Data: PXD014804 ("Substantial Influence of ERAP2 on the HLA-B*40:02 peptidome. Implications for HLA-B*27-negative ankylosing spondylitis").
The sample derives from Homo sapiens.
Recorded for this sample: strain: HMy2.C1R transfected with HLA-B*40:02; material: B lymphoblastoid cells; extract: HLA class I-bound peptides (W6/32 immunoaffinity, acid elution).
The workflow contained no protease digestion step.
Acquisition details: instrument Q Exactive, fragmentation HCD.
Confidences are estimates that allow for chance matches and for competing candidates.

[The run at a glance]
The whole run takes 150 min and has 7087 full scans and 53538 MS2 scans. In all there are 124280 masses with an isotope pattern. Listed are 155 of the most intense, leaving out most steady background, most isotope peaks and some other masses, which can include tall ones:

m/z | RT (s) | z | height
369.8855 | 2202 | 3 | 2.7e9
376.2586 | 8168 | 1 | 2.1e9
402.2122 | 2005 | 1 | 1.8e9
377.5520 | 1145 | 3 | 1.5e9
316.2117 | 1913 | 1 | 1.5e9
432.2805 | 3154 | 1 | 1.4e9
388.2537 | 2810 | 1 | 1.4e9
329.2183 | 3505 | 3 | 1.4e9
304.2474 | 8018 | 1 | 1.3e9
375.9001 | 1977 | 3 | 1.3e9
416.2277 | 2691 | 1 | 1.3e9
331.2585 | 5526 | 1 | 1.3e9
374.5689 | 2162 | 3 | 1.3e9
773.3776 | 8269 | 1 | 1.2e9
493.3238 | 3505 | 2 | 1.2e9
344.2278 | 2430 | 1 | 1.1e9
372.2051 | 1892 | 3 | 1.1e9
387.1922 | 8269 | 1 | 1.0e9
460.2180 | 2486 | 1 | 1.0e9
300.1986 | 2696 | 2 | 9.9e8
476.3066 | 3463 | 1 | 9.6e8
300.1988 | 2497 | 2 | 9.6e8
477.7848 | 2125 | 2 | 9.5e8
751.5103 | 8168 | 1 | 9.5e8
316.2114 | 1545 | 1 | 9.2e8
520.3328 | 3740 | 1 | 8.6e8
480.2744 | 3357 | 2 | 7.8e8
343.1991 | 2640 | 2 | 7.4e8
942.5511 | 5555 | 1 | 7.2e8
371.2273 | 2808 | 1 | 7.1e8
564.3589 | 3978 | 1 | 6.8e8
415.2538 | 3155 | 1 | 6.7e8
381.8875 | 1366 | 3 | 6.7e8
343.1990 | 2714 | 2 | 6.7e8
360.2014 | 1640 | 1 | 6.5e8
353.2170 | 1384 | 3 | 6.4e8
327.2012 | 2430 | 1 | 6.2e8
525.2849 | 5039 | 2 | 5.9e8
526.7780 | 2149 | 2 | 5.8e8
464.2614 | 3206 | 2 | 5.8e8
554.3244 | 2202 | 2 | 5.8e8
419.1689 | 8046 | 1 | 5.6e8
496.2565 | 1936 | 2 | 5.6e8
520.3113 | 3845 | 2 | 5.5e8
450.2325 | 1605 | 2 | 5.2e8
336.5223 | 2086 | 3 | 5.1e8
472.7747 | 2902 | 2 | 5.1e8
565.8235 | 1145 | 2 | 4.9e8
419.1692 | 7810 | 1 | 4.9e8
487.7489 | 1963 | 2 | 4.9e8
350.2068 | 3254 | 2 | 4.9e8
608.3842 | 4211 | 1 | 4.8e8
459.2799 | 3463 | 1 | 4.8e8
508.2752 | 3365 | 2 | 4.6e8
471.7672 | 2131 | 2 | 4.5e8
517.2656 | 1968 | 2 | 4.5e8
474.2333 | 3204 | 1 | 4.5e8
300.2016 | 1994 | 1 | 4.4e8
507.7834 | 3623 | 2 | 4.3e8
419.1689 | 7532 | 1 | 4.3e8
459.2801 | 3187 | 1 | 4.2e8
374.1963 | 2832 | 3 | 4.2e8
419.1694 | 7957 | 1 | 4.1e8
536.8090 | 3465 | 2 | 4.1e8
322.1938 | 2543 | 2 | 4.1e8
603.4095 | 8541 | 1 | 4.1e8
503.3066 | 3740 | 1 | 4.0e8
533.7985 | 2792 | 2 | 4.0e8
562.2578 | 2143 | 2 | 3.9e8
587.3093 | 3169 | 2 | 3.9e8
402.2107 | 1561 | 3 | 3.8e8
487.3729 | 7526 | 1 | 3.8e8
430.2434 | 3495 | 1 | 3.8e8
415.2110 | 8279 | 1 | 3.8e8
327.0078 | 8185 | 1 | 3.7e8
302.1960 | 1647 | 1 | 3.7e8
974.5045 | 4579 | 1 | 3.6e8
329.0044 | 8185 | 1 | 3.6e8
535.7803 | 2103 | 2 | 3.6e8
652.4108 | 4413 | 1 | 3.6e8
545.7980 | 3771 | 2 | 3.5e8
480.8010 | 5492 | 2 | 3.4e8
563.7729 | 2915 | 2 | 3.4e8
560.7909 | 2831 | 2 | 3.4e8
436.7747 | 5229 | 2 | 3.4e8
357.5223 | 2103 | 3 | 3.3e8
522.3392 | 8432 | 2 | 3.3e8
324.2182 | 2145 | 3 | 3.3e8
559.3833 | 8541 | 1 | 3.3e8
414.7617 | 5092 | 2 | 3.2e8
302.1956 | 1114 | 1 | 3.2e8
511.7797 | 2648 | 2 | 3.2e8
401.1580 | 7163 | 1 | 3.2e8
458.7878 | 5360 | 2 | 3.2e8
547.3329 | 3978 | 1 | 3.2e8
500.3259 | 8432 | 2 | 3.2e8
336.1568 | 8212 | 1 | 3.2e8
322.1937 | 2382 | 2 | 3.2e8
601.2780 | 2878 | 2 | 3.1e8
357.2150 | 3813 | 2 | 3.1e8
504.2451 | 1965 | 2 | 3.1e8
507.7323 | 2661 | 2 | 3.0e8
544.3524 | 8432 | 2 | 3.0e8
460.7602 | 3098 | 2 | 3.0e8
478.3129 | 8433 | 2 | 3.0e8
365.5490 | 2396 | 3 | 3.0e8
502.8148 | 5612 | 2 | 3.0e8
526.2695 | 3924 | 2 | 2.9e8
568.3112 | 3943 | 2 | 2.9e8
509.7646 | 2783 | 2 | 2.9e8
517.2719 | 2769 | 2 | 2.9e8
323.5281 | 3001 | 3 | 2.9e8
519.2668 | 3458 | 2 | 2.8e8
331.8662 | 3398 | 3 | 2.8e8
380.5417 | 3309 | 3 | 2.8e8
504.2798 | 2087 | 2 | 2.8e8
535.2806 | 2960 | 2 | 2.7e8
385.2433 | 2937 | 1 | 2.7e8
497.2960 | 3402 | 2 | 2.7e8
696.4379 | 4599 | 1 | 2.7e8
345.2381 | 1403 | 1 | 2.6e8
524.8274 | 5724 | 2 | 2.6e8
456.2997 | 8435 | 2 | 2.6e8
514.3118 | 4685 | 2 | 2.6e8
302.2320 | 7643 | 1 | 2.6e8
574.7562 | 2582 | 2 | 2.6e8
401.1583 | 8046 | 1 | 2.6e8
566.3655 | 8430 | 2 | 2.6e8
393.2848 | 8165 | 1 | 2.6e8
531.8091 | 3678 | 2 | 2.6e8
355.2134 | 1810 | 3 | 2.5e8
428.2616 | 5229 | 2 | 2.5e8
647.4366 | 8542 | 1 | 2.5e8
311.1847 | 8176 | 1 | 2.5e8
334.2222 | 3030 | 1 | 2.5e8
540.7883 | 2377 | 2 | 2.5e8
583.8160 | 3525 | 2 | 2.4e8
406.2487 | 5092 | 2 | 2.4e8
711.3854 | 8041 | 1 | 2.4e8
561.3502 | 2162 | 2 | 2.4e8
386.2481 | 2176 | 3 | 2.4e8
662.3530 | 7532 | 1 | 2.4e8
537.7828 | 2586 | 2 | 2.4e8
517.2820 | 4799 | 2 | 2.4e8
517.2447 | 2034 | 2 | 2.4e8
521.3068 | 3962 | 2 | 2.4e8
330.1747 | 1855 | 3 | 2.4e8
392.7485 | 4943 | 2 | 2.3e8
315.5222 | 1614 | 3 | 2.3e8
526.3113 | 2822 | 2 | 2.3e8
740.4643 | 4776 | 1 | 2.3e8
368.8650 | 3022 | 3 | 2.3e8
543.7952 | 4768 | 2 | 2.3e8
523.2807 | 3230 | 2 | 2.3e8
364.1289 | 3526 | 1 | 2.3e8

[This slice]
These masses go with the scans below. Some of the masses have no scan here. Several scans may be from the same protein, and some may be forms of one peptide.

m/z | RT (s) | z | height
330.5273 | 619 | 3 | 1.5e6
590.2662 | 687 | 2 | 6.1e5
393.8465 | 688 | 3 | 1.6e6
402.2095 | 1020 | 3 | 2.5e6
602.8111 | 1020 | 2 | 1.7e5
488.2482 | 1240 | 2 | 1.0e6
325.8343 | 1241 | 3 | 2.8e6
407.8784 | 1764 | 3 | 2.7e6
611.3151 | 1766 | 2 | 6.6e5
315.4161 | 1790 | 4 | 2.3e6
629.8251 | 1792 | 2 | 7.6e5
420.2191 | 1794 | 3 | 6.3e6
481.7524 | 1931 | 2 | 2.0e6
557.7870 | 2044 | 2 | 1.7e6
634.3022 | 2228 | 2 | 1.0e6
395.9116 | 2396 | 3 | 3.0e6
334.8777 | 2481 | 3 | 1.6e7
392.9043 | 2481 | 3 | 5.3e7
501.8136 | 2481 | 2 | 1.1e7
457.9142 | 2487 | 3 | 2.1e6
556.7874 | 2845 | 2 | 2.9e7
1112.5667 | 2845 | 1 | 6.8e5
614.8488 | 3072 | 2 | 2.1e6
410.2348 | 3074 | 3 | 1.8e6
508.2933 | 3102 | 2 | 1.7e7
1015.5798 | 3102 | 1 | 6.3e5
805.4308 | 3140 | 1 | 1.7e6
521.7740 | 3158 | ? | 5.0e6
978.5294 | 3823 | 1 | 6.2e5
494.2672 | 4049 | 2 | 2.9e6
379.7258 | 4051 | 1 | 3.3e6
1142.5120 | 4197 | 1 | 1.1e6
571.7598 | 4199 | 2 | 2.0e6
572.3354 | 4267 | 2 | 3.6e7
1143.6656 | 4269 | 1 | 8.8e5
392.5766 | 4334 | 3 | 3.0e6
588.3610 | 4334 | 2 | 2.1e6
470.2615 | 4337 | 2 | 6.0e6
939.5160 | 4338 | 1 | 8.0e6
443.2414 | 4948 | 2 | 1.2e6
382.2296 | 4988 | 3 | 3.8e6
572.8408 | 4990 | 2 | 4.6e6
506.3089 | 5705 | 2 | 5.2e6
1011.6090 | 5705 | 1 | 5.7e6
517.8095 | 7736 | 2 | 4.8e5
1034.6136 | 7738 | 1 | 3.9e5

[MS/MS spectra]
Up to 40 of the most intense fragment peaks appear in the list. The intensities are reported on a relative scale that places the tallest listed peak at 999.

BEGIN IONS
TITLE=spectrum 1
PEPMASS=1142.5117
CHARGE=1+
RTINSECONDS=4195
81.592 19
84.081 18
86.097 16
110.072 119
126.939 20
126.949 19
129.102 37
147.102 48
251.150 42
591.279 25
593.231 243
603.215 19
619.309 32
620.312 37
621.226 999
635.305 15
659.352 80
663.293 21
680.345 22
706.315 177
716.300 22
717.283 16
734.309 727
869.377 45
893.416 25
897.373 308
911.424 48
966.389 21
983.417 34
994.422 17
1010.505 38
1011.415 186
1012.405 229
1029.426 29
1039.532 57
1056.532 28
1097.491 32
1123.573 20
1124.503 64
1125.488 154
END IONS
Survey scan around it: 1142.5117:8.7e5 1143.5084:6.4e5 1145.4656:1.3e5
Proposed peptide: (pyro)-QENEHIYNL - secure
From: PAT complex subunit CCDC47 (CCDC47, Q96A33)
Matched peaks:
y5: 659.352
b5: 621.226
b6: 734.309
b7: 897.373
b8: 1011.415
b5-H2O: 603.215
b6-H2O: 716.300
b6-NH3: 717.283
a5: 593.231
a6: 706.315
a7: 869.377
a8: 983.417
parent-H2O: 1124.503
parent-NH3: 1125.488
int(HI): 251.150
imm(L/I): 86.097
imm(H): 110.072

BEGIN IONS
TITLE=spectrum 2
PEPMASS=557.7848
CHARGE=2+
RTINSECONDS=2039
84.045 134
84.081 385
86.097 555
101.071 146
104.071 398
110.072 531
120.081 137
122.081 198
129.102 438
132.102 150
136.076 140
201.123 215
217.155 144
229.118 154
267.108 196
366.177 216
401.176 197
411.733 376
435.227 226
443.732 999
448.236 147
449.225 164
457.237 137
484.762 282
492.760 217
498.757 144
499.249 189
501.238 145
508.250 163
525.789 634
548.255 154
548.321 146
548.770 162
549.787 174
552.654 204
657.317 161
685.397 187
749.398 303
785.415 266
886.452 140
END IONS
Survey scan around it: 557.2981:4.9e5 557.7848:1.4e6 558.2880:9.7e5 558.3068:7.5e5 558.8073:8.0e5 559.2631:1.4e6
Proposed peptide: VEHNM(ox)ISRL - probable
From: Probable helicase senataxin (SETX, Q7Z333)
Matched peaks:
y1: 132.102
y6: 749.398
y7: 886.452
y7^2: 443.732
y8^2: 508.250
b2: 229.118
b3: 366.177
y6-CH4SO: 685.397
y7-CH4SO^2: 411.733
y8-H2O^2: 499.249
a2: 201.123
parent-CH4SO^2: 525.789
imm(E-H2O): 84.045
imm(L/I): 86.097
imm(H): 110.072

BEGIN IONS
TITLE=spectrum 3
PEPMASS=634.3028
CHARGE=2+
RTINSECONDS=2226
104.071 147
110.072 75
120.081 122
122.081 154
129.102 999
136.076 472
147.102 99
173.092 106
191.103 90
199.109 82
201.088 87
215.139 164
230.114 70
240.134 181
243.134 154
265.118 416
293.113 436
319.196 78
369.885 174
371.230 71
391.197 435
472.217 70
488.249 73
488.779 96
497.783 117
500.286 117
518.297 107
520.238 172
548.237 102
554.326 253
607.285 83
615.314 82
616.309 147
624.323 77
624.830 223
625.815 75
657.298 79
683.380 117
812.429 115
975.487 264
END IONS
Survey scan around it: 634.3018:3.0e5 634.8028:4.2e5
Proposed peptide: YEYEGGHIKTA - secure
From: M-phase inducer phosphatase 2 (CDC25B, P30305)
Matched peaks:
y2: 191.103
y3: 319.196
y7: 683.380
y8: 812.429
y9: 975.487
y9^2: 488.249
b2: 293.113
y2-H2O: 173.092
a2: 265.118
imm(H): 110.072
imm(Y): 136.076

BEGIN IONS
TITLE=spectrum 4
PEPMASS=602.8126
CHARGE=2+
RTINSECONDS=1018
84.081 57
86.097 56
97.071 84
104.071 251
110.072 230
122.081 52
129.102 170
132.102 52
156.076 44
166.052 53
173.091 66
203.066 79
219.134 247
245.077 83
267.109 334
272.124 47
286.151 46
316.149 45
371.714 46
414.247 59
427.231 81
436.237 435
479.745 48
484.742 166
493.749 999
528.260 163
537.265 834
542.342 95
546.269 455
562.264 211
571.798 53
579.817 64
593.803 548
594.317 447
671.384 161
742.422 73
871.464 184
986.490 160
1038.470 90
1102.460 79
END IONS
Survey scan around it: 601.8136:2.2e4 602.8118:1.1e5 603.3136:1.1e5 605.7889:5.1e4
Proposed peptide: REKKEAEDSL - secure
From: Asparagine--tRNA ligase, cytoplasmic (NARS1, O43776)
Matched peaks:
y1: 132.102
y2: 219.134
b2: 286.151
b3: 414.247
b4: 542.342
b5: 671.384
b6: 742.422
b6^2: 371.714
b7: 871.464
b7^2: 436.237
b8: 986.490
b8^2: 493.749
b9^2: 537.265
y3-H2O: 316.149
b7-H2O^2: 427.231
b8-H2O^2: 484.742
b9-H2O^2: 528.260
parent-H2O^2: 593.803
int(DS): 203.066
int(ED): 245.077
imm(K-NH3): 84.081
imm(L/I): 86.097

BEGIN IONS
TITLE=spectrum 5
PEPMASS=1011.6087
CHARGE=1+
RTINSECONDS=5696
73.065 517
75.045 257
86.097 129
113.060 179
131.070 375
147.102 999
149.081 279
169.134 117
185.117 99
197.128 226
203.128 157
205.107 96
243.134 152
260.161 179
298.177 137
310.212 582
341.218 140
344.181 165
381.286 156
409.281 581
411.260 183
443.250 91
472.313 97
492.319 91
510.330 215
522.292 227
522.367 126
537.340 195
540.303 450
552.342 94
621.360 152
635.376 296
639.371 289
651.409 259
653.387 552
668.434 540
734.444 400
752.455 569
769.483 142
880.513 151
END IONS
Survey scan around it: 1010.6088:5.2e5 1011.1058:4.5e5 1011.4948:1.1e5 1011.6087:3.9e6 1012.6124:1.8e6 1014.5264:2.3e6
Proposed peptide: IETPVLVQL - secure
From: Period circadian protein homolog 2 (PER2, O15055)
Matched peaks:
y2: 260.161
y4: 472.313
y6: 668.434
y7: 769.483
b2: 243.134
b3: 344.181
b5: 540.303
b6: 653.387
b7: 752.455
b8: 880.513
y3-H2O: 341.218
y6-NH3: 651.409
b5-H2O: 522.292
b6-H2O: 635.376
b7-H2O: 734.444
int(PV-CO): 169.134
int(PV): 197.128
int(TPV): 298.177
int(PVL): 310.212
int(PVLV): 409.281
int(TPVL): 411.260
int(PVLVQ): 537.340
imm(L/I): 86.097

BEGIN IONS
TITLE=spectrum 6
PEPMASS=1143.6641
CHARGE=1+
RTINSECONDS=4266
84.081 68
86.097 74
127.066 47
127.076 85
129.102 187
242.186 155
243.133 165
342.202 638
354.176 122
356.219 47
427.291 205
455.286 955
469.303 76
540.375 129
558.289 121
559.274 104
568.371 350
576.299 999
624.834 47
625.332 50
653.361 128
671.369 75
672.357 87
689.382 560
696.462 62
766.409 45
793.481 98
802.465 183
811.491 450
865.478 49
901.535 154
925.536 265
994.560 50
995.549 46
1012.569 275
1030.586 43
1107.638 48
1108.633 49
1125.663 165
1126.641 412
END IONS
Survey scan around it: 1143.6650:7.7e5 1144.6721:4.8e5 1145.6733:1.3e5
Proposed peptide: LEVIIKDNSL - secure
From: Cyclin-dependent kinase 7 (CDK7, P50613)
Matched peaks:
y5: 576.299
y6: 689.382
y7: 802.465
y8: 901.535
y9: 1030.586
b2: 243.133
b3: 342.202
b4: 455.286
b5: 568.371
b6: 696.462
b7: 811.491
b8: 925.536
b9: 1012.569
y5-H2O: 558.289
y5-NH3: 559.274
y6-H2O: 671.369
y6-NH3: 672.357
b7-H2O: 793.481
b9-H2O: 994.560
b9-NH3: 995.549
a4: 427.291
a5: 540.375
parent-NH3: 1126.641
int(IK): 242.186
imm(K-NH3): 84.081
imm(L/I): 86.097

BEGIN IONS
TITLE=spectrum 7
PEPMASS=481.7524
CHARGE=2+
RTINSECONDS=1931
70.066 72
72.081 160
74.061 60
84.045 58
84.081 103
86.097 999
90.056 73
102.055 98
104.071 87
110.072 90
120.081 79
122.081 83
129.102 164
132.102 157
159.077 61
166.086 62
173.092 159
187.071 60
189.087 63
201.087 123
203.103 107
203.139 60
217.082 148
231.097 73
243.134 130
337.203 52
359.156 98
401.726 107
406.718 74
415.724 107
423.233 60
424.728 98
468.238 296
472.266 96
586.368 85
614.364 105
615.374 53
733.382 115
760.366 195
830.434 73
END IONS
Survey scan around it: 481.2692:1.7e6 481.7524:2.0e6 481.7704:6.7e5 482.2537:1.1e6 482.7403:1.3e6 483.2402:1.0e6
Proposed peptide: AEM(ox)NGKLIA - probable
From: Influenza virus NS1A-binding protein (IVNS1ABP, Q9Y6Y0)
Matched peaks:
y1: 90.056
y2: 203.139
y6: 615.374
b2: 201.087
b7: 760.366
a2: 173.092
imm(E-H2O): 84.045
imm(K-NH3): 84.081
imm(L/I): 86.097
imm(E): 102.055

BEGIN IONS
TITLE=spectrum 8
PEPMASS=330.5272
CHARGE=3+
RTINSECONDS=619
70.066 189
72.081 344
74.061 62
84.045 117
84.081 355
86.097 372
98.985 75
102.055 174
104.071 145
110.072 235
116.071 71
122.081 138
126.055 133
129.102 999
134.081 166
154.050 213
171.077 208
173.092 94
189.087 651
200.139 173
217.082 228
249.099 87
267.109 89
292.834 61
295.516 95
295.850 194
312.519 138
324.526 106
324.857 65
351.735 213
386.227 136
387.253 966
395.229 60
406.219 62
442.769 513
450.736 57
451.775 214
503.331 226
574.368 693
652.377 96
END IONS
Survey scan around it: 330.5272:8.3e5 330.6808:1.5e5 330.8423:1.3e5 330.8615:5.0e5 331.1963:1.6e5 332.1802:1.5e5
Proposed peptide: SEAKASKRL - probable
From: Ribonuclease H1 (RNASEH1, O60930)
Matched peaks:
y4: 503.331
y5: 574.368
y6^2: 351.735
y7^2: 387.253
y8^2: 451.775
b2: 217.082
y3-NH3^2: 200.139
y8-H2O^2: 442.769
a2: 189.087
parent-H2O^3: 324.526
parent-NH3^3: 324.857
imm(E-H2O): 84.045
imm(K-NH3): 84.081
imm(L/I): 86.097
imm(E): 102.055

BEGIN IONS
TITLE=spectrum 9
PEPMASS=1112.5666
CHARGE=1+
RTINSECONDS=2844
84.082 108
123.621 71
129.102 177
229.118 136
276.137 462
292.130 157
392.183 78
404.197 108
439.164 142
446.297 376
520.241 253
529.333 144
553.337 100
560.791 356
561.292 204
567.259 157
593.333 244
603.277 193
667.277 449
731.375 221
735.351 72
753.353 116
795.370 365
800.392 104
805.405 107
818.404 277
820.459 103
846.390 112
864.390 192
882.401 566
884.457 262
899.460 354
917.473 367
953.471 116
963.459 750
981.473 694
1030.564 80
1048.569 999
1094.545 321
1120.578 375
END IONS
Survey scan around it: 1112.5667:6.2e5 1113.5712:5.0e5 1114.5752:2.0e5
Proposed peptide: VEYQM(ox)KSVL - secure
From: Protein SON (SON, P18583)
Matched peaks:
y4: 446.297
y5: 593.333
y7: 884.457
b2: 229.118
b3: 392.183
b4: 520.241
b5: 667.277
b6: 795.370
b7: 882.401
b8: 981.473
y5-CH4SO: 529.333
y7-CH4SO: 820.459
b5-CH4SO: 603.277
b6-CH4SO: 731.375
b7-CH4SO: 818.404
b7-H2O: 864.390
b8-CH4SO: 917.473
b8-H2O: 963.459
a8: 953.471
parent-CH4SO: 1048.569
int(M(ox)K): 276.137
int(YQ): 292.130
int(QM(ox)K): 404.197
int(YQM(ox)): 439.164
int(YQM(ox)K): 567.259
imm(K-NH3): 84.082

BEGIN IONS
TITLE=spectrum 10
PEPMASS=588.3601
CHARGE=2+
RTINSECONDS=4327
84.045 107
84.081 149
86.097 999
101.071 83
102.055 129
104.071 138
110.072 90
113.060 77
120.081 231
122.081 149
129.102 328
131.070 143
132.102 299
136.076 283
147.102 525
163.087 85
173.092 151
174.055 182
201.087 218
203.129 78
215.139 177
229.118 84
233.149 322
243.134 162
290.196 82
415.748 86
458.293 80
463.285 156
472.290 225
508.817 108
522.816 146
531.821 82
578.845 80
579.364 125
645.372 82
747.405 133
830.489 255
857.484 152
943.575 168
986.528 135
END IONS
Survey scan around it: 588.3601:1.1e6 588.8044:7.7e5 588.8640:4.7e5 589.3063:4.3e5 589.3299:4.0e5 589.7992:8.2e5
Proposed peptide: FERVLGKITL - probable
From: Acyl-coenzyme A thioesterase 13 (ACOT13, Q9NPJ3)
Matched peaks:
y1: 132.102
y2: 233.149
b5: 645.372
b7: 830.489
b7^2: 415.748
b8: 943.575
b8^2: 472.290
b9^2: 522.816
y2-H2O: 215.139
b8-H2O^2: 463.285
imm(E-H2O): 84.045
imm(K-NH3): 84.081
imm(L/I): 86.097
imm(E): 102.055
imm(F): 120.081

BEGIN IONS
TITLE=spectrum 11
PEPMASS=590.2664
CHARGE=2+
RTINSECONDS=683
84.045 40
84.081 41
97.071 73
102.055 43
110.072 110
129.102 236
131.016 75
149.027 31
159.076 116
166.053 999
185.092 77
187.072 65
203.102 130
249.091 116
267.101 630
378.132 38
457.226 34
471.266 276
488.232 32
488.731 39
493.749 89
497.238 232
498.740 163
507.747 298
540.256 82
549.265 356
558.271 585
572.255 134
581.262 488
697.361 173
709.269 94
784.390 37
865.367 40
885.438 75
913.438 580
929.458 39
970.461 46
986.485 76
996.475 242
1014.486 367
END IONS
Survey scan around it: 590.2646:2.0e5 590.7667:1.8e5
Proposed peptide: GEKRPESETM(ox) - probable
From: Nucleolar pre-ribosomal-associated protein 1 (URB1, O60287)
Matched peaks:
y1: 166.053
y2: 267.101
y6: 709.269
y7: 865.367
y8^2: 497.238
b2: 187.072
b4: 471.266
b6: 697.361
b7: 784.390
b8: 913.438
b8^2: 457.226
b9: 1014.486
b9^2: 507.747
y2-CH4SO: 203.102
y2-H2O: 249.091
y3-H2O: 378.132
y8-H2O^2: 488.232
y8-NH3^2: 488.731
b9-H2O: 996.475
b9-H2O^2: 498.740
a2: 159.076
a8: 885.438
a9: 986.485
parent-CH4SO^2: 558.271
parent-H2O^2: 581.262
imm(E-H2O): 84.045
imm(K-NH3): 84.081
imm(E): 102.055

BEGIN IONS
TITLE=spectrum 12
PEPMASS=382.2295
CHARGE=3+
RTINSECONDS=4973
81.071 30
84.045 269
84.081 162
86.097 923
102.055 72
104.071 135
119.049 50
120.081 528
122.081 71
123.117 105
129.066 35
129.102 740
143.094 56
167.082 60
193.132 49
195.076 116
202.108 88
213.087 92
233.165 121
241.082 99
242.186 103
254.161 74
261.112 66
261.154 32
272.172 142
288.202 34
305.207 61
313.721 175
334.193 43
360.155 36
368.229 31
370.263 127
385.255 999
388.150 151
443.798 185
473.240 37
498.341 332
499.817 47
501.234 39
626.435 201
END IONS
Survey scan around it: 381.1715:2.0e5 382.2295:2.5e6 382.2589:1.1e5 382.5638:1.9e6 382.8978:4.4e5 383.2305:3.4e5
Proposed peptide: EEFLKLPRL - secure
From: Influenza virus NS1A-binding protein (IVNS1ABP, Q9Y6Y0)
Matched peaks:
y2: 288.202
y3: 385.255
y3^2: 193.132
y4: 498.341
y5: 626.435
y5^2: 313.721
y6^2: 370.263
y7^2: 443.798
y3-NH3: 368.229
y5-NH3^2: 305.207
b2-H2O: 241.082
b3-H2O: 388.150
b4-H2O: 501.234
a1: 102.055
int(LK): 242.186
int(PR): 254.161
imm(E-H2O): 84.045
imm(K-NH3): 84.081
imm(L/I): 86.097
imm(F): 120.081

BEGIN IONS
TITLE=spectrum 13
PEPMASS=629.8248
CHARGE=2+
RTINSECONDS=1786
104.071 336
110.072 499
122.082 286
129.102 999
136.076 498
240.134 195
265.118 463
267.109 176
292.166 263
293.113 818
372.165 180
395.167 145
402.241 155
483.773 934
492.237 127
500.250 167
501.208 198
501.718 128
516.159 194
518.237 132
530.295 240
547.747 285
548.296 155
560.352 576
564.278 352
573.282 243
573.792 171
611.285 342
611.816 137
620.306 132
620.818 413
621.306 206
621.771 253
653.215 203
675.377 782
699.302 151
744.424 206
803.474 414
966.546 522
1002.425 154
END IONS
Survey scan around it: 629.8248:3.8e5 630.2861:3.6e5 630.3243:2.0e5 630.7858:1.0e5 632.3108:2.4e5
Proposed peptide: YEYKDGSRKL - secure
From: Proteasome inhibitor PI31 subunit (PSMF1, Q92530)
Matched peaks:
y5: 560.352
y6: 675.377
y7: 803.474
y7^2: 402.241
y8: 966.546
y8^2: 483.773
y9^2: 548.296
b2: 293.113
b5: 699.302
b9^2: 564.278
a2: 265.118
parent-H2O^2: 620.818
parent-NH3^2: 621.306
int(YK): 292.166
imm(Y): 136.076

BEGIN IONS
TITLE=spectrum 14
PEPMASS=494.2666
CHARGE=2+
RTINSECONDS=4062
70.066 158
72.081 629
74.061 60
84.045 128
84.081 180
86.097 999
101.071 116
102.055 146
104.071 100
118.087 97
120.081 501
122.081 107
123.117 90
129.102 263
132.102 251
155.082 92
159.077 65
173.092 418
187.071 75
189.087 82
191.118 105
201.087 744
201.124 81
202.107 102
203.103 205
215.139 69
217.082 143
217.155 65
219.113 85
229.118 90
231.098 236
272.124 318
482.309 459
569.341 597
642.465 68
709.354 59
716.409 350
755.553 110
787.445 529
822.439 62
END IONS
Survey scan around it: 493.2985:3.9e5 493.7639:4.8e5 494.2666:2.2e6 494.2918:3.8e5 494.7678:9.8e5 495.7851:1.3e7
Proposed peptide: AEAFSPPRL - secure
From: GPI alpha-1,6-mannosyltransferase 2 (PIGV, Q9NUD9)
Matched peaks:
y1: 132.102
y4: 482.309
y5: 569.341
y6: 716.409
y7: 787.445
b2: 201.087
b3: 272.124
a2: 173.092
int(AF-CO): 191.118
int(AF): 219.113
imm(P): 70.066
imm(E-H2O): 84.045
imm(L/I): 86.097
imm(E): 102.055
imm(F): 120.081

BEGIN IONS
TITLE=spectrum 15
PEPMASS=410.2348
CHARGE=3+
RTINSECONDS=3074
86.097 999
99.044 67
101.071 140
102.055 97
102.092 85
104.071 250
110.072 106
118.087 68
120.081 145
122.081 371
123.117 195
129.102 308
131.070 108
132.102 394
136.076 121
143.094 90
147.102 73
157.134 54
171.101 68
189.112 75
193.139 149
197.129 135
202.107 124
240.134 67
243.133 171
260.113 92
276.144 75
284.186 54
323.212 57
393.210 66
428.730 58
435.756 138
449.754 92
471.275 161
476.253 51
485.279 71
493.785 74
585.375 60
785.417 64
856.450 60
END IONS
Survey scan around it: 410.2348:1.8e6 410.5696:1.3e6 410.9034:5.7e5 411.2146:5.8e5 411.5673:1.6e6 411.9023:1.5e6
Proposed peptide: KEADAKAAIAQL - probable
From: RNA-binding protein 14 (RBM14, Q96PK6)
Matched peaks:
y1: 132.102
b8: 785.417
b8^2: 393.210
b9^2: 449.754
y2-NH3: 243.133
b2-H2O: 240.134
imm(L/I): 86.097
imm(Q): 101.071
imm(E): 102.055

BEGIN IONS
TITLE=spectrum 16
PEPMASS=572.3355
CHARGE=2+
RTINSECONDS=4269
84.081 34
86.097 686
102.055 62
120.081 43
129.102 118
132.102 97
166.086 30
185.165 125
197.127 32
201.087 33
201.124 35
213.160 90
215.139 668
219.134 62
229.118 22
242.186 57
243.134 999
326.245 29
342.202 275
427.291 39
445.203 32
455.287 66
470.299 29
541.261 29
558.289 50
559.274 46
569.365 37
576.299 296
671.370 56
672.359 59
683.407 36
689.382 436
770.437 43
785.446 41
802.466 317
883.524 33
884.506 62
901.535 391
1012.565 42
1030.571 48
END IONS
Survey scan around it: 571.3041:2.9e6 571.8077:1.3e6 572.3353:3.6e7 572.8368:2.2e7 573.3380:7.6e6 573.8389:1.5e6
Same neutral mass as scan 6, at another charge and at about the same time. The peaks in common include scan 6's b3, b4, b9, y5, y6, y7, y8 and y9.
Proposed peptide: LEVIIKDNSL - secure
From: Cyclin-dependent kinase 7 (CDK7, P50613)
Matched peaks:
y1: 132.102
y2: 219.134
y5: 576.299
y6: 689.382
y7: 802.466
y8: 901.535
y9: 1030.571
b2: 243.134
b3: 342.202
b4: 455.287
b9: 1012.565
y2-H2O: 201.124
y5-H2O: 558.289
y5-NH3: 559.274
y6-H2O: 671.370
y6-NH3: 672.359
y7-NH3: 785.446
y8-H2O: 883.524
y8-NH3: 884.506
a2: 215.139
a4: 427.291
int(VI-CO): 185.165
int(VI): 213.160
int(EV): 229.118
int(IK): 242.186
int(VII): 326.245
int(KDNS): 445.203
int(IIKD): 470.299
imm(K-NH3): 84.081
imm(L/I): 86.097
imm(E): 102.055

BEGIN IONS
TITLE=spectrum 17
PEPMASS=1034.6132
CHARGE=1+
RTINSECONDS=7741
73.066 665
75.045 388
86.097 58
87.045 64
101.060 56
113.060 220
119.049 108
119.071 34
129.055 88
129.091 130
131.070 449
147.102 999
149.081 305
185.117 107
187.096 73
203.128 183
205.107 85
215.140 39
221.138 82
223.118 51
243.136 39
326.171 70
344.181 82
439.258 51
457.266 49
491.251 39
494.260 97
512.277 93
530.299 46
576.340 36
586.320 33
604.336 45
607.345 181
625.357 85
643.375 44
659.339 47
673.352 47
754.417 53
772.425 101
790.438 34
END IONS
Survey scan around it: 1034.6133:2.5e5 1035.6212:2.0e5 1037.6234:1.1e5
Proposed peptide: LETLFSVLL - probable
From: Isoleucine--tRNA ligase, cytoplasmic (IARS1, P41252)
Matched peaks:
b2: 243.136
b3: 344.181
b4: 457.266
b5: 604.336
b7: 790.438
b4-H2O: 439.258
b5-H2O: 586.320
b6-H2O: 673.352
b7-H2O: 772.425
a2: 215.140
a5: 576.340
imm(L/I): 86.097

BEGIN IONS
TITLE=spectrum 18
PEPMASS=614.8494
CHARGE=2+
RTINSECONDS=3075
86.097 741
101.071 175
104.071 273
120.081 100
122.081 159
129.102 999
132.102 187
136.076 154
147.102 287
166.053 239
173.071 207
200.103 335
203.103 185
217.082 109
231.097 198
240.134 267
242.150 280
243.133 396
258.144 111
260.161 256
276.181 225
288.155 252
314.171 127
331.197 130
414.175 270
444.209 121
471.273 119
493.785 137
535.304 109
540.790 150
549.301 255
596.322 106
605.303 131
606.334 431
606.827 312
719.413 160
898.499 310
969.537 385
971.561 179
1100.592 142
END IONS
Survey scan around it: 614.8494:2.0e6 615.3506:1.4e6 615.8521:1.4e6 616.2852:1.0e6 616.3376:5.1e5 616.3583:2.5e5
Proposed peptide: KEADAKAAIAQL - secure
From: RNA-binding protein 14 (RBM14, Q96PK6)
Matched peaks:
y1: 132.102
y2: 260.161
y3: 331.197
y10: 971.561
y11: 1100.592
b2: 258.144
b4: 444.209
b9: 898.499
b10: 969.537
b11^2: 549.301
y2-H2O: 242.150
y2-NH3: 243.133
y3-NH3: 314.171
b2-H2O: 240.134
b11-NH3^2: 540.790
parent-NH3^2: 606.334
int(AQ): 200.103
imm(L/I): 86.097
imm(Q): 101.071

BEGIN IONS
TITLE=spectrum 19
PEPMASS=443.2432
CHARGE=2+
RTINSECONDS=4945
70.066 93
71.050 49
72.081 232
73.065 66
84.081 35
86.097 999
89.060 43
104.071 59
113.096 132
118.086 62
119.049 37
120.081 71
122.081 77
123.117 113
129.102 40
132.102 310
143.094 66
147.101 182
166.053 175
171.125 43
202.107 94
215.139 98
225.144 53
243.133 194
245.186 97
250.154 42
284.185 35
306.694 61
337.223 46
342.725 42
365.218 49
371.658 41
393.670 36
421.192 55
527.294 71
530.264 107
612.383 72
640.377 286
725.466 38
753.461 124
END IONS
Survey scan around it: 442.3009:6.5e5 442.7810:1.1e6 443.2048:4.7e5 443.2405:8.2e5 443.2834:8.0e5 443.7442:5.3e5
Proposed peptide: LELPGPLM(ox) - probable
From: Protein SON (SON, P18583)
Matched peaks:
y1: 166.053
y5: 530.264
b2: 243.133
a2: 215.139
int(LPGP): 365.218
imm(P): 70.066
imm(L/I): 86.097

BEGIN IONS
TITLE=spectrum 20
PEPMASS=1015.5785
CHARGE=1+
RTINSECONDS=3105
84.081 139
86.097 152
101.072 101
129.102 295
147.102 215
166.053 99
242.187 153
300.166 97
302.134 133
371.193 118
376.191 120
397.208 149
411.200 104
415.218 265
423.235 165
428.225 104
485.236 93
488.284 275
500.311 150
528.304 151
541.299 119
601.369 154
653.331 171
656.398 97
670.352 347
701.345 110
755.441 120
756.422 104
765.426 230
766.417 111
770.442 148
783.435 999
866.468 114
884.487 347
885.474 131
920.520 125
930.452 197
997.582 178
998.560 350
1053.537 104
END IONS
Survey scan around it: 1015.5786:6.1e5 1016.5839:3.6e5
Proposed peptide: LEQNGKITL - probable
From: Ectopic P granules protein 5 homolog (EPG5, Q9HCE0)
Matched peaks:
b3: 371.193
b4: 485.236
b6: 670.352
b7: 783.435
b8: 884.487
y7-H2O: 755.441
y7-NH3: 756.422
y8-NH3: 885.474
b6-NH3: 653.331
b7-H2O: 765.426
b7-NH3: 766.417
b8-H2O: 866.468
parent-NH3: 998.560
int(KI): 242.187
int(NGK): 300.166
int(QNGK): 428.225
imm(K-NH3): 84.081
imm(L/I): 86.097
imm(Q): 101.072

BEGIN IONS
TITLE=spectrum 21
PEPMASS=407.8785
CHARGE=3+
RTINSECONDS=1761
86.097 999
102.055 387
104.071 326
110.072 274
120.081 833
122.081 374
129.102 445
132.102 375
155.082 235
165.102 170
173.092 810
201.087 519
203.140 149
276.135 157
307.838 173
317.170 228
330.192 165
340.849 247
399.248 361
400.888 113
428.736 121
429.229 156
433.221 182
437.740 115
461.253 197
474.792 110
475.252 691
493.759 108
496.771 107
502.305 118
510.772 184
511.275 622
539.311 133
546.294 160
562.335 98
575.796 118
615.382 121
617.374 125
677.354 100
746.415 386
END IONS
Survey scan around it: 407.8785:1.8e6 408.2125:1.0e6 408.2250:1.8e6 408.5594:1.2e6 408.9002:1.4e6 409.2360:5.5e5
Proposed peptide: AEFQENVRKT - secure
From: Kinetochore protein Spc25 (SPC25, Q9HBM1)
Matched peaks:
y5: 617.374
y6: 746.415
y7^2: 437.740
y8^2: 511.275
y9^2: 575.796
b2: 201.087
y1-H2O: 102.055
y7-H2O^2: 428.736
y7-NH3^2: 429.229
a2: 173.092
imm(F): 120.081

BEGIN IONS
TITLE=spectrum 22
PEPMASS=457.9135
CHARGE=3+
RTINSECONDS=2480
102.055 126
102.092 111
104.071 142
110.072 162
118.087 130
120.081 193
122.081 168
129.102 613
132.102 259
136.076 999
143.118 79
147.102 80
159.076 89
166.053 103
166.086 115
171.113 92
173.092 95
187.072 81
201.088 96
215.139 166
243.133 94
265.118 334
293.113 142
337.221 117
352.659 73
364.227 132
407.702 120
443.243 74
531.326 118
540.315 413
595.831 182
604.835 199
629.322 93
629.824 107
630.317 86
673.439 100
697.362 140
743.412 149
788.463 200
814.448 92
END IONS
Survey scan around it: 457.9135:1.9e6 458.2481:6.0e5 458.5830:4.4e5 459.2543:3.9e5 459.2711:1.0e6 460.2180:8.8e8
Against scan 13, this peptide measures about 113.08 Da heavier. The peaks in common include that scan's b2. Moved by the same mass, divided by the ion's charge: that scan's y5 to 673.439 (y6 here), y6 to 788.463 (y7 here), y8^2 to 540.315 (y9^2 here), y9^2 to 604.835 (y10^2 here).
Proposed peptide: YEYKDGSRKLL - secure
From: Proteasome inhibitor PI31 subunit (PSMF1, Q92530)
Matched peaks:
y1: 132.102
y6: 673.439
y6^2: 337.221
y7: 788.463
y9^2: 540.315
y10^2: 604.835
b2: 293.113
y10-H2O^2: 595.831
a2: 265.118
imm(E): 102.055
imm(Y): 136.076

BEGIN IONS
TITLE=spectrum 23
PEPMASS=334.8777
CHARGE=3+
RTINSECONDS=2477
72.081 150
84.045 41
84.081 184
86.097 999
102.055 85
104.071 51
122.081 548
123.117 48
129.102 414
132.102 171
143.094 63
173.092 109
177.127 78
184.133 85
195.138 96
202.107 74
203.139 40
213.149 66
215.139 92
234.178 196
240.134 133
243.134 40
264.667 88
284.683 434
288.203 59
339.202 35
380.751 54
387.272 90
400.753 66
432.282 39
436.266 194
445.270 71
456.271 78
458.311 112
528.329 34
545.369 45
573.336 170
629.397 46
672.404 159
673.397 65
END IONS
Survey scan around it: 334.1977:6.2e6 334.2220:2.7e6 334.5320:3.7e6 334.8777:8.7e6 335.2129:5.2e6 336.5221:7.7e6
Proposed peptide: LESKLKTAL - secure
From: Long-chain-fatty-acid--CoA ligase 4 (ACSL4, O60488)
Matched peaks:
y1: 132.102
y2: 203.139
y4: 432.282
y5: 545.369
y7^2: 380.751
y8^2: 445.270
b2: 243.134
b8^2: 436.266
a2: 215.139
imm(E-H2O): 84.045
imm(K-NH3): 84.081
imm(L/I): 86.097
imm(E): 102.055

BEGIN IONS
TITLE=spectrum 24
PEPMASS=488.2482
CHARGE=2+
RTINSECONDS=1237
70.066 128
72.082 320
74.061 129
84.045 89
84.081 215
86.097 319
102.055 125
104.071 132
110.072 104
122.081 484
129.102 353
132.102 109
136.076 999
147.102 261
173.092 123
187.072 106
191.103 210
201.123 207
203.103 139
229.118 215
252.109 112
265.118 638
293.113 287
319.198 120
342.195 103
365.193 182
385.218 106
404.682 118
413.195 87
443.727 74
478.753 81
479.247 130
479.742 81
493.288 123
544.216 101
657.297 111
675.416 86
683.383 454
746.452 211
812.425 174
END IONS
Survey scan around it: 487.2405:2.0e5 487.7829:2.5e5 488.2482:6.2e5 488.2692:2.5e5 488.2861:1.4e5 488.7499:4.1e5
Against scan 3, the neutral mass is about 292.11 Da lighter. Shared peaks include that scan's b2, y2, y3, y7 and y8. Moved by the same mass, divided by the ion's charge: that scan's y9^2 to 342.195 (y7^2 here).
Proposed peptide: YEGGHIKTA - secure
From: M-phase inducer phosphatase 2 (CDC25B, P30305)
Matched peaks:
y2: 191.103
y3: 319.198
y7: 683.383
y7^2: 342.195
y8: 812.425
b2: 293.113
b5: 544.216
b6: 657.297
b8^2: 443.727
y2-H2O: 173.092
a2: 265.118
parent-H2O^2: 479.247
int(EG): 187.072
int(GGH): 252.109
int(GGHI): 365.193
imm(T): 74.061
imm(E-H2O): 84.045
imm(K-NH3): 84.081
imm(L/I): 86.097
imm(E): 102.055
imm(H): 110.072
imm(Y): 136.076

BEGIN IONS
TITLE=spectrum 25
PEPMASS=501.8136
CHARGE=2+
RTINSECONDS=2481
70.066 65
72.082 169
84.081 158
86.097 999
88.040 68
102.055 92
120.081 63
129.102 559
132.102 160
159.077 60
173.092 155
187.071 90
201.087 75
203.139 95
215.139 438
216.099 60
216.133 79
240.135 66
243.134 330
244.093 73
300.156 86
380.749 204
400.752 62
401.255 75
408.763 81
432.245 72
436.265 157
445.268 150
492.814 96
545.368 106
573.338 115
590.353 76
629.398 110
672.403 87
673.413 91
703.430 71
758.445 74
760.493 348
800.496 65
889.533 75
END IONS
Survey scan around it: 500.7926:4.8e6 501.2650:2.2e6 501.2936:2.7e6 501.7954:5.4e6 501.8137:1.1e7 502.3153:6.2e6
Same neutral mass as scan 23, at another charge and at about the same time. Shared peaks include scan 23's b2, b8^2, y1, y2, y5, y7^2 and y8^2.
Proposed peptide: LESKLKTAL - secure
From: Long-chain-fatty-acid--CoA ligase 4 (ACSL4, O60488)
Matched peaks:
y1: 132.102
y2: 203.139
y5: 545.368
y7: 760.493
y7^2: 380.749
y8: 889.533
y8^2: 445.268
b2: 243.134
b7: 800.496
b7^2: 400.752
b8^2: 436.265
a2: 215.139
parent-H2O^2: 492.814
int(TA): 173.092
int(SK): 216.133
imm(K-NH3): 84.081
imm(L/I): 86.097
imm(E): 102.055

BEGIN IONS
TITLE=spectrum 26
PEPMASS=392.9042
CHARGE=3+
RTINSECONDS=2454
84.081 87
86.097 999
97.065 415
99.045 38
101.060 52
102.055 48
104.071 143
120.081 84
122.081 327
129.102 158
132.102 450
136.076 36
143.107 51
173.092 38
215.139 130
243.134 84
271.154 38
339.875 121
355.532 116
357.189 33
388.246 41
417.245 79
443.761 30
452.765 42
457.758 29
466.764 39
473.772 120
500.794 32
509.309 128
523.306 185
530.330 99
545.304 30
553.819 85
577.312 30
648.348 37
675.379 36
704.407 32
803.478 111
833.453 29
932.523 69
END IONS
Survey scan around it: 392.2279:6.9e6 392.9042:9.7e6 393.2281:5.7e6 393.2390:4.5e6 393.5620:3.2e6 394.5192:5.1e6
Proposed peptide: no confident match

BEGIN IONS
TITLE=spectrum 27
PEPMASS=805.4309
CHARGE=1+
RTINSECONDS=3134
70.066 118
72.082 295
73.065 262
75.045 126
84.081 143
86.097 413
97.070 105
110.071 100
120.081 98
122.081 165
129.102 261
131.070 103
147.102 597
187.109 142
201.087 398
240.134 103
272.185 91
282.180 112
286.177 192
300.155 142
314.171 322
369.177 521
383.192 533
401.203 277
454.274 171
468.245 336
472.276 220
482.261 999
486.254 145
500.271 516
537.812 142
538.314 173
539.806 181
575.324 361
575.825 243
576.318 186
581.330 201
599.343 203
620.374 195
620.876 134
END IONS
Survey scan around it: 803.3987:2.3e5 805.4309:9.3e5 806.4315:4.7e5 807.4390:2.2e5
Proposed peptide: AELSVVST - probable
From: Protein SON (SON, P18583)
Matched peaks:
b2: 201.087
b3: 314.171
b4: 401.203
b5: 500.271
b6: 599.343
b4-H2O: 383.192
b5-H2O: 482.261
b6-H2O: 581.330
a3: 286.177
a5: 472.276
int(SV): 187.109
imm(V): 72.082
imm(L/I): 86.097

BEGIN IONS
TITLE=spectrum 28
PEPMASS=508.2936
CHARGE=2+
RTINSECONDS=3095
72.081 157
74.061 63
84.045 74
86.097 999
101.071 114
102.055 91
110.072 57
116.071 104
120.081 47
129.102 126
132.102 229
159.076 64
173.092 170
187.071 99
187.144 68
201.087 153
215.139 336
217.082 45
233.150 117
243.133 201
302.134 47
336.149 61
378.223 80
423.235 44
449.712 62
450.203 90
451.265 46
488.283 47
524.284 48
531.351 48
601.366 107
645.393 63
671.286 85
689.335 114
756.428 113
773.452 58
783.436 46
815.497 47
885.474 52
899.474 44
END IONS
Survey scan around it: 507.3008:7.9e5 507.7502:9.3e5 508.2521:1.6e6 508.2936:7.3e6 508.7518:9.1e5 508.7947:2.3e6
Proposed peptide: LEQNGKITL - secure
From: Ectopic P granules protein 5 homolog (EPG5, Q9HCE0)
Matched peaks:
y1: 132.102
y2: 233.150
y5: 531.351
y6: 645.393
y7: 773.452
b2: 243.133
b7: 783.436
y7-NH3: 756.428
y7-H2O^2: 378.223
y8-NH3: 885.474
a2: 215.139
imm(T): 74.061
imm(E-H2O): 84.045
imm(L/I): 86.097
imm(Q): 101.071
imm(E): 102.055

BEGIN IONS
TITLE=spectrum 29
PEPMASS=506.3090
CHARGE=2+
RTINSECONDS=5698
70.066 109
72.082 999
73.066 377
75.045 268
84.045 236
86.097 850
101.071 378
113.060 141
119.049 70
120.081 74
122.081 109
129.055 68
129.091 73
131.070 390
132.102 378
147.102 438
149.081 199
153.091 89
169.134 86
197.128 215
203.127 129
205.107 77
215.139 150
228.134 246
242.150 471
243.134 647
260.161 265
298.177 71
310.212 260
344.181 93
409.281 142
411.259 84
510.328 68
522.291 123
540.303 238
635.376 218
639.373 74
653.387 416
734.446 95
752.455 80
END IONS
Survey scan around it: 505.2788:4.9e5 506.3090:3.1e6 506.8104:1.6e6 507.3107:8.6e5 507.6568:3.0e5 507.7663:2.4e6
Same neutral mass as scan 5, at another charge and at about the same time. Shared peaks include that scan's b2, b3, b5, b6, b7 and y2.
Proposed peptide: IETPVLVQL - secure
From: Period circadian protein homolog 2 (PER2, O15055)
Matched peaks:
y1: 132.102
y2: 260.161
b2: 243.134
b3: 344.181
b5: 540.303
b6: 653.387
b7: 752.455
y2-H2O: 242.150
b5-H2O: 522.291
b6-H2O: 635.376
b7-H2O: 734.446
a2: 215.139
int(PV-CO): 169.134
int(PV): 197.128
int(VQ): 228.134
int(TPV): 298.177
int(PVL): 310.212
int(PVLV): 409.281
int(TPVL): 411.259
imm(P): 70.066
imm(V): 72.082
imm(E-H2O): 84.045
imm(L/I): 86.097
imm(Q): 101.071

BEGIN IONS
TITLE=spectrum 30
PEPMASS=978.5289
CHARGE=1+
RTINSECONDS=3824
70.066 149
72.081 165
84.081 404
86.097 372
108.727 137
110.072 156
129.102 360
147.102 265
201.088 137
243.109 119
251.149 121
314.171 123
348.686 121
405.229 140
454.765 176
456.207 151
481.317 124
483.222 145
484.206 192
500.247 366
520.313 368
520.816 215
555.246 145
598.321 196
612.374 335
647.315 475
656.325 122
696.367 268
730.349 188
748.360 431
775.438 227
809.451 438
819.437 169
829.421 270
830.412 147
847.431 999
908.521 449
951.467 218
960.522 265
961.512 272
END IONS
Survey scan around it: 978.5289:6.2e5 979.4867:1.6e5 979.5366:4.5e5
Proposed peptide: KENGAFTVL - secure
From: Isoleucine--tRNA ligase, cytoplasmic (IARS1, P41252)
Matched peaks:
b5: 500.247
b6: 647.315
b7: 748.360
b8: 847.431
b5-NH3: 483.222
b7-H2O: 730.349
b8-H2O: 829.421
b8-NH3: 830.412
a8: 819.437
parent-H2O: 960.522
parent-NH3: 961.512
int(NGA): 243.109
imm(V): 72.081
imm(K-NH3): 84.081
imm(L/I): 86.097

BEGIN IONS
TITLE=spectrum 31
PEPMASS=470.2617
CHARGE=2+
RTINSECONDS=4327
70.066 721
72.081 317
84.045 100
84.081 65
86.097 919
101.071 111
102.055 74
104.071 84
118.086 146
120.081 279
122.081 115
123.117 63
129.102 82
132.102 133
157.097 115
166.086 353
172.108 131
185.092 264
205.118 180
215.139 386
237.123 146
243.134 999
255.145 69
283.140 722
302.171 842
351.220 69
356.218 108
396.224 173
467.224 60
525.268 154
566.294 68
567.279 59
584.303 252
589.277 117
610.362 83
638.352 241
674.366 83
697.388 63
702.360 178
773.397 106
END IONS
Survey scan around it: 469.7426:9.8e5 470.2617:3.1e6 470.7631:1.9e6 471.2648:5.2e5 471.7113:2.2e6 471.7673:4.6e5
Proposed peptide: LELPGQPSV - secure
From: Protein SON (SON, P18583)
Matched peaks:
y1: 118.086
y2: 205.118
y3: 302.171
y6: 584.303
y7: 697.388
b2: 243.134
b3: 356.218
b6: 638.352
y6-H2O: 566.294
y6-NH3: 567.279
a2: 215.139
int(PS-CO): 157.097
int(PS): 185.092
int(PGQ): 283.140
int(LPGQ): 396.224
int(PGQPS): 467.224
imm(P): 70.066
imm(V): 72.081
imm(E-H2O): 84.045
imm(L/I): 86.097
imm(Q): 101.071
imm(E): 102.055

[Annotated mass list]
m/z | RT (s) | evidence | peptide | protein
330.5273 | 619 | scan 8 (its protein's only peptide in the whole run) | SEAKASKRL | RNASEH1 (rests on one peptide)
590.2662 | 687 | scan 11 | GEKRPESETM(ox) | URB1
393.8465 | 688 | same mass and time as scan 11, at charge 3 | GEKRPESETM(ox) | URB1
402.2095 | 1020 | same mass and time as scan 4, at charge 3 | REKKEAEDSL | NARS1
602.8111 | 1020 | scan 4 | REKKEAEDSL | NARS1
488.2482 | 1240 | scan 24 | YEGGHIKTA | CDC25B
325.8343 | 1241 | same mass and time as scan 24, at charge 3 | YEGGHIKTA | CDC25B
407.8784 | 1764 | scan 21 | AEFQENVRKT | SPC25
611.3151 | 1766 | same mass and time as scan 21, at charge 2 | AEFQENVRKT | SPC25
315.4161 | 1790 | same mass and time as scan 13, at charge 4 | YEYKDGSRKL | PSMF1
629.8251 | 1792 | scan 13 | YEYKDGSRKL | PSMF1
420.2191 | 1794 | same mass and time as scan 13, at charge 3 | YEYKDGSRKL | PSMF1
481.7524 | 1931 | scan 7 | AEM(ox)NGKLIA | IVNS1ABP
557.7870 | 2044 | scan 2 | VEHNM(ox)ISRL | SETX
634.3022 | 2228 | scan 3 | YEYEGGHIKTA | CDC25B
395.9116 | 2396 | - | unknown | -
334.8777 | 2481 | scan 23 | LESKLKTAL | ACSL4
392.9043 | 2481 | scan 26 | unknown | -
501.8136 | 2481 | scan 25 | LESKLKTAL | ACSL4
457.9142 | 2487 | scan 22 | YEYKDGSRKLL | PSMF1
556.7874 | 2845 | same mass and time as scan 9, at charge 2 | VEYQM(ox)KSVL | SON
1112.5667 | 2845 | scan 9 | VEYQM(ox)KSVL | SON
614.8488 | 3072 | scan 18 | KEADAKAAIAQL | RBM14
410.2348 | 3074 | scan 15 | KEADAKAAIAQL | RBM14
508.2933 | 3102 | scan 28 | LEQNGKITL | EPG5
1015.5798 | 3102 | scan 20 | LEQNGKITL | EPG5
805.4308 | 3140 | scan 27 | AELSVVST | SON
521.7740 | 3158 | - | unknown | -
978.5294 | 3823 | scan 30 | KENGAFTVL | IARS1
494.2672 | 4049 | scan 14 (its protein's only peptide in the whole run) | AEAFSPPRL | PIGV (rests on one peptide)
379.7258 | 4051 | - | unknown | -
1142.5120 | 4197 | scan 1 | (pyro)-QENEHIYNL | CCDC47
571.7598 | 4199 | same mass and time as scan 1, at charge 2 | (pyro)-QENEHIYNL | CCDC47
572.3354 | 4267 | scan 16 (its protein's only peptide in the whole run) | LEVIIKDNSL | CDK7 (rests on one peptide)
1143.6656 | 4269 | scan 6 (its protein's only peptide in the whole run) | LEVIIKDNSL | CDK7 (rests on one peptide)
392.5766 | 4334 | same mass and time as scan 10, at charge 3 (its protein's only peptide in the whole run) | FERVLGKITL | ACOT13 (rests on one peptide)
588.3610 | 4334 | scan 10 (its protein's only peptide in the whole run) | FERVLGKITL | ACOT13 (rests on one peptide)
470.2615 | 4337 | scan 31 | LELPGQPSV | SON
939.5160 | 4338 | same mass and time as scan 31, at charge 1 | LELPGQPSV | SON
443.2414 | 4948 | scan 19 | LELPGPLM(ox) | SON
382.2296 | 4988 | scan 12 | EEFLKLPRL | IVNS1ABP
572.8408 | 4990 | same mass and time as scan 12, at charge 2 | EEFLKLPRL | IVNS1ABP
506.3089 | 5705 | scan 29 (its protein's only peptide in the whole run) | IETPVLVQL | PER2 (rests on one peptide)
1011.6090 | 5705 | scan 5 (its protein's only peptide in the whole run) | IETPVLVQL | PER2 (rests on one peptide)
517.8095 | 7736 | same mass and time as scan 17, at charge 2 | LETLFSVLL | IARS1
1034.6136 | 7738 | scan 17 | LETLFSVLL | IARS1

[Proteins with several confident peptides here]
- Scans 3 and 24: 2 peptides of M-phase inducer phosphatase 2 (CDC25B, P30305). These scans cover residues 444-454 of its 580 residues.
- Scans 7 and 12: 2 peptides of Influenza virus NS1A-binding protein (IVNS1ABP, Q9Y6Y0). These scans cover residues 168-176 and 364-372 of its 642 residues.
- Scans 9, 19, 27 and 31: 4 peptides of Protein SON (SON, P18583). These scans cover residues 212-219, 268-276, 558-566 and 594-601 of its 2426 residues.
- Scans 13 and 22: 2 peptides of Proteasome inhibitor PI31 subunit (PSMF1, Q92530). These scans cover residues 69-79 of its 271 residues.
- Scans 17 and 30: 2 peptides of Isoleucine--tRNA ligase, cytoplasmic (IARS1, P41252). These scans cover residues 300-308 and 755-763 of its 1262 residues.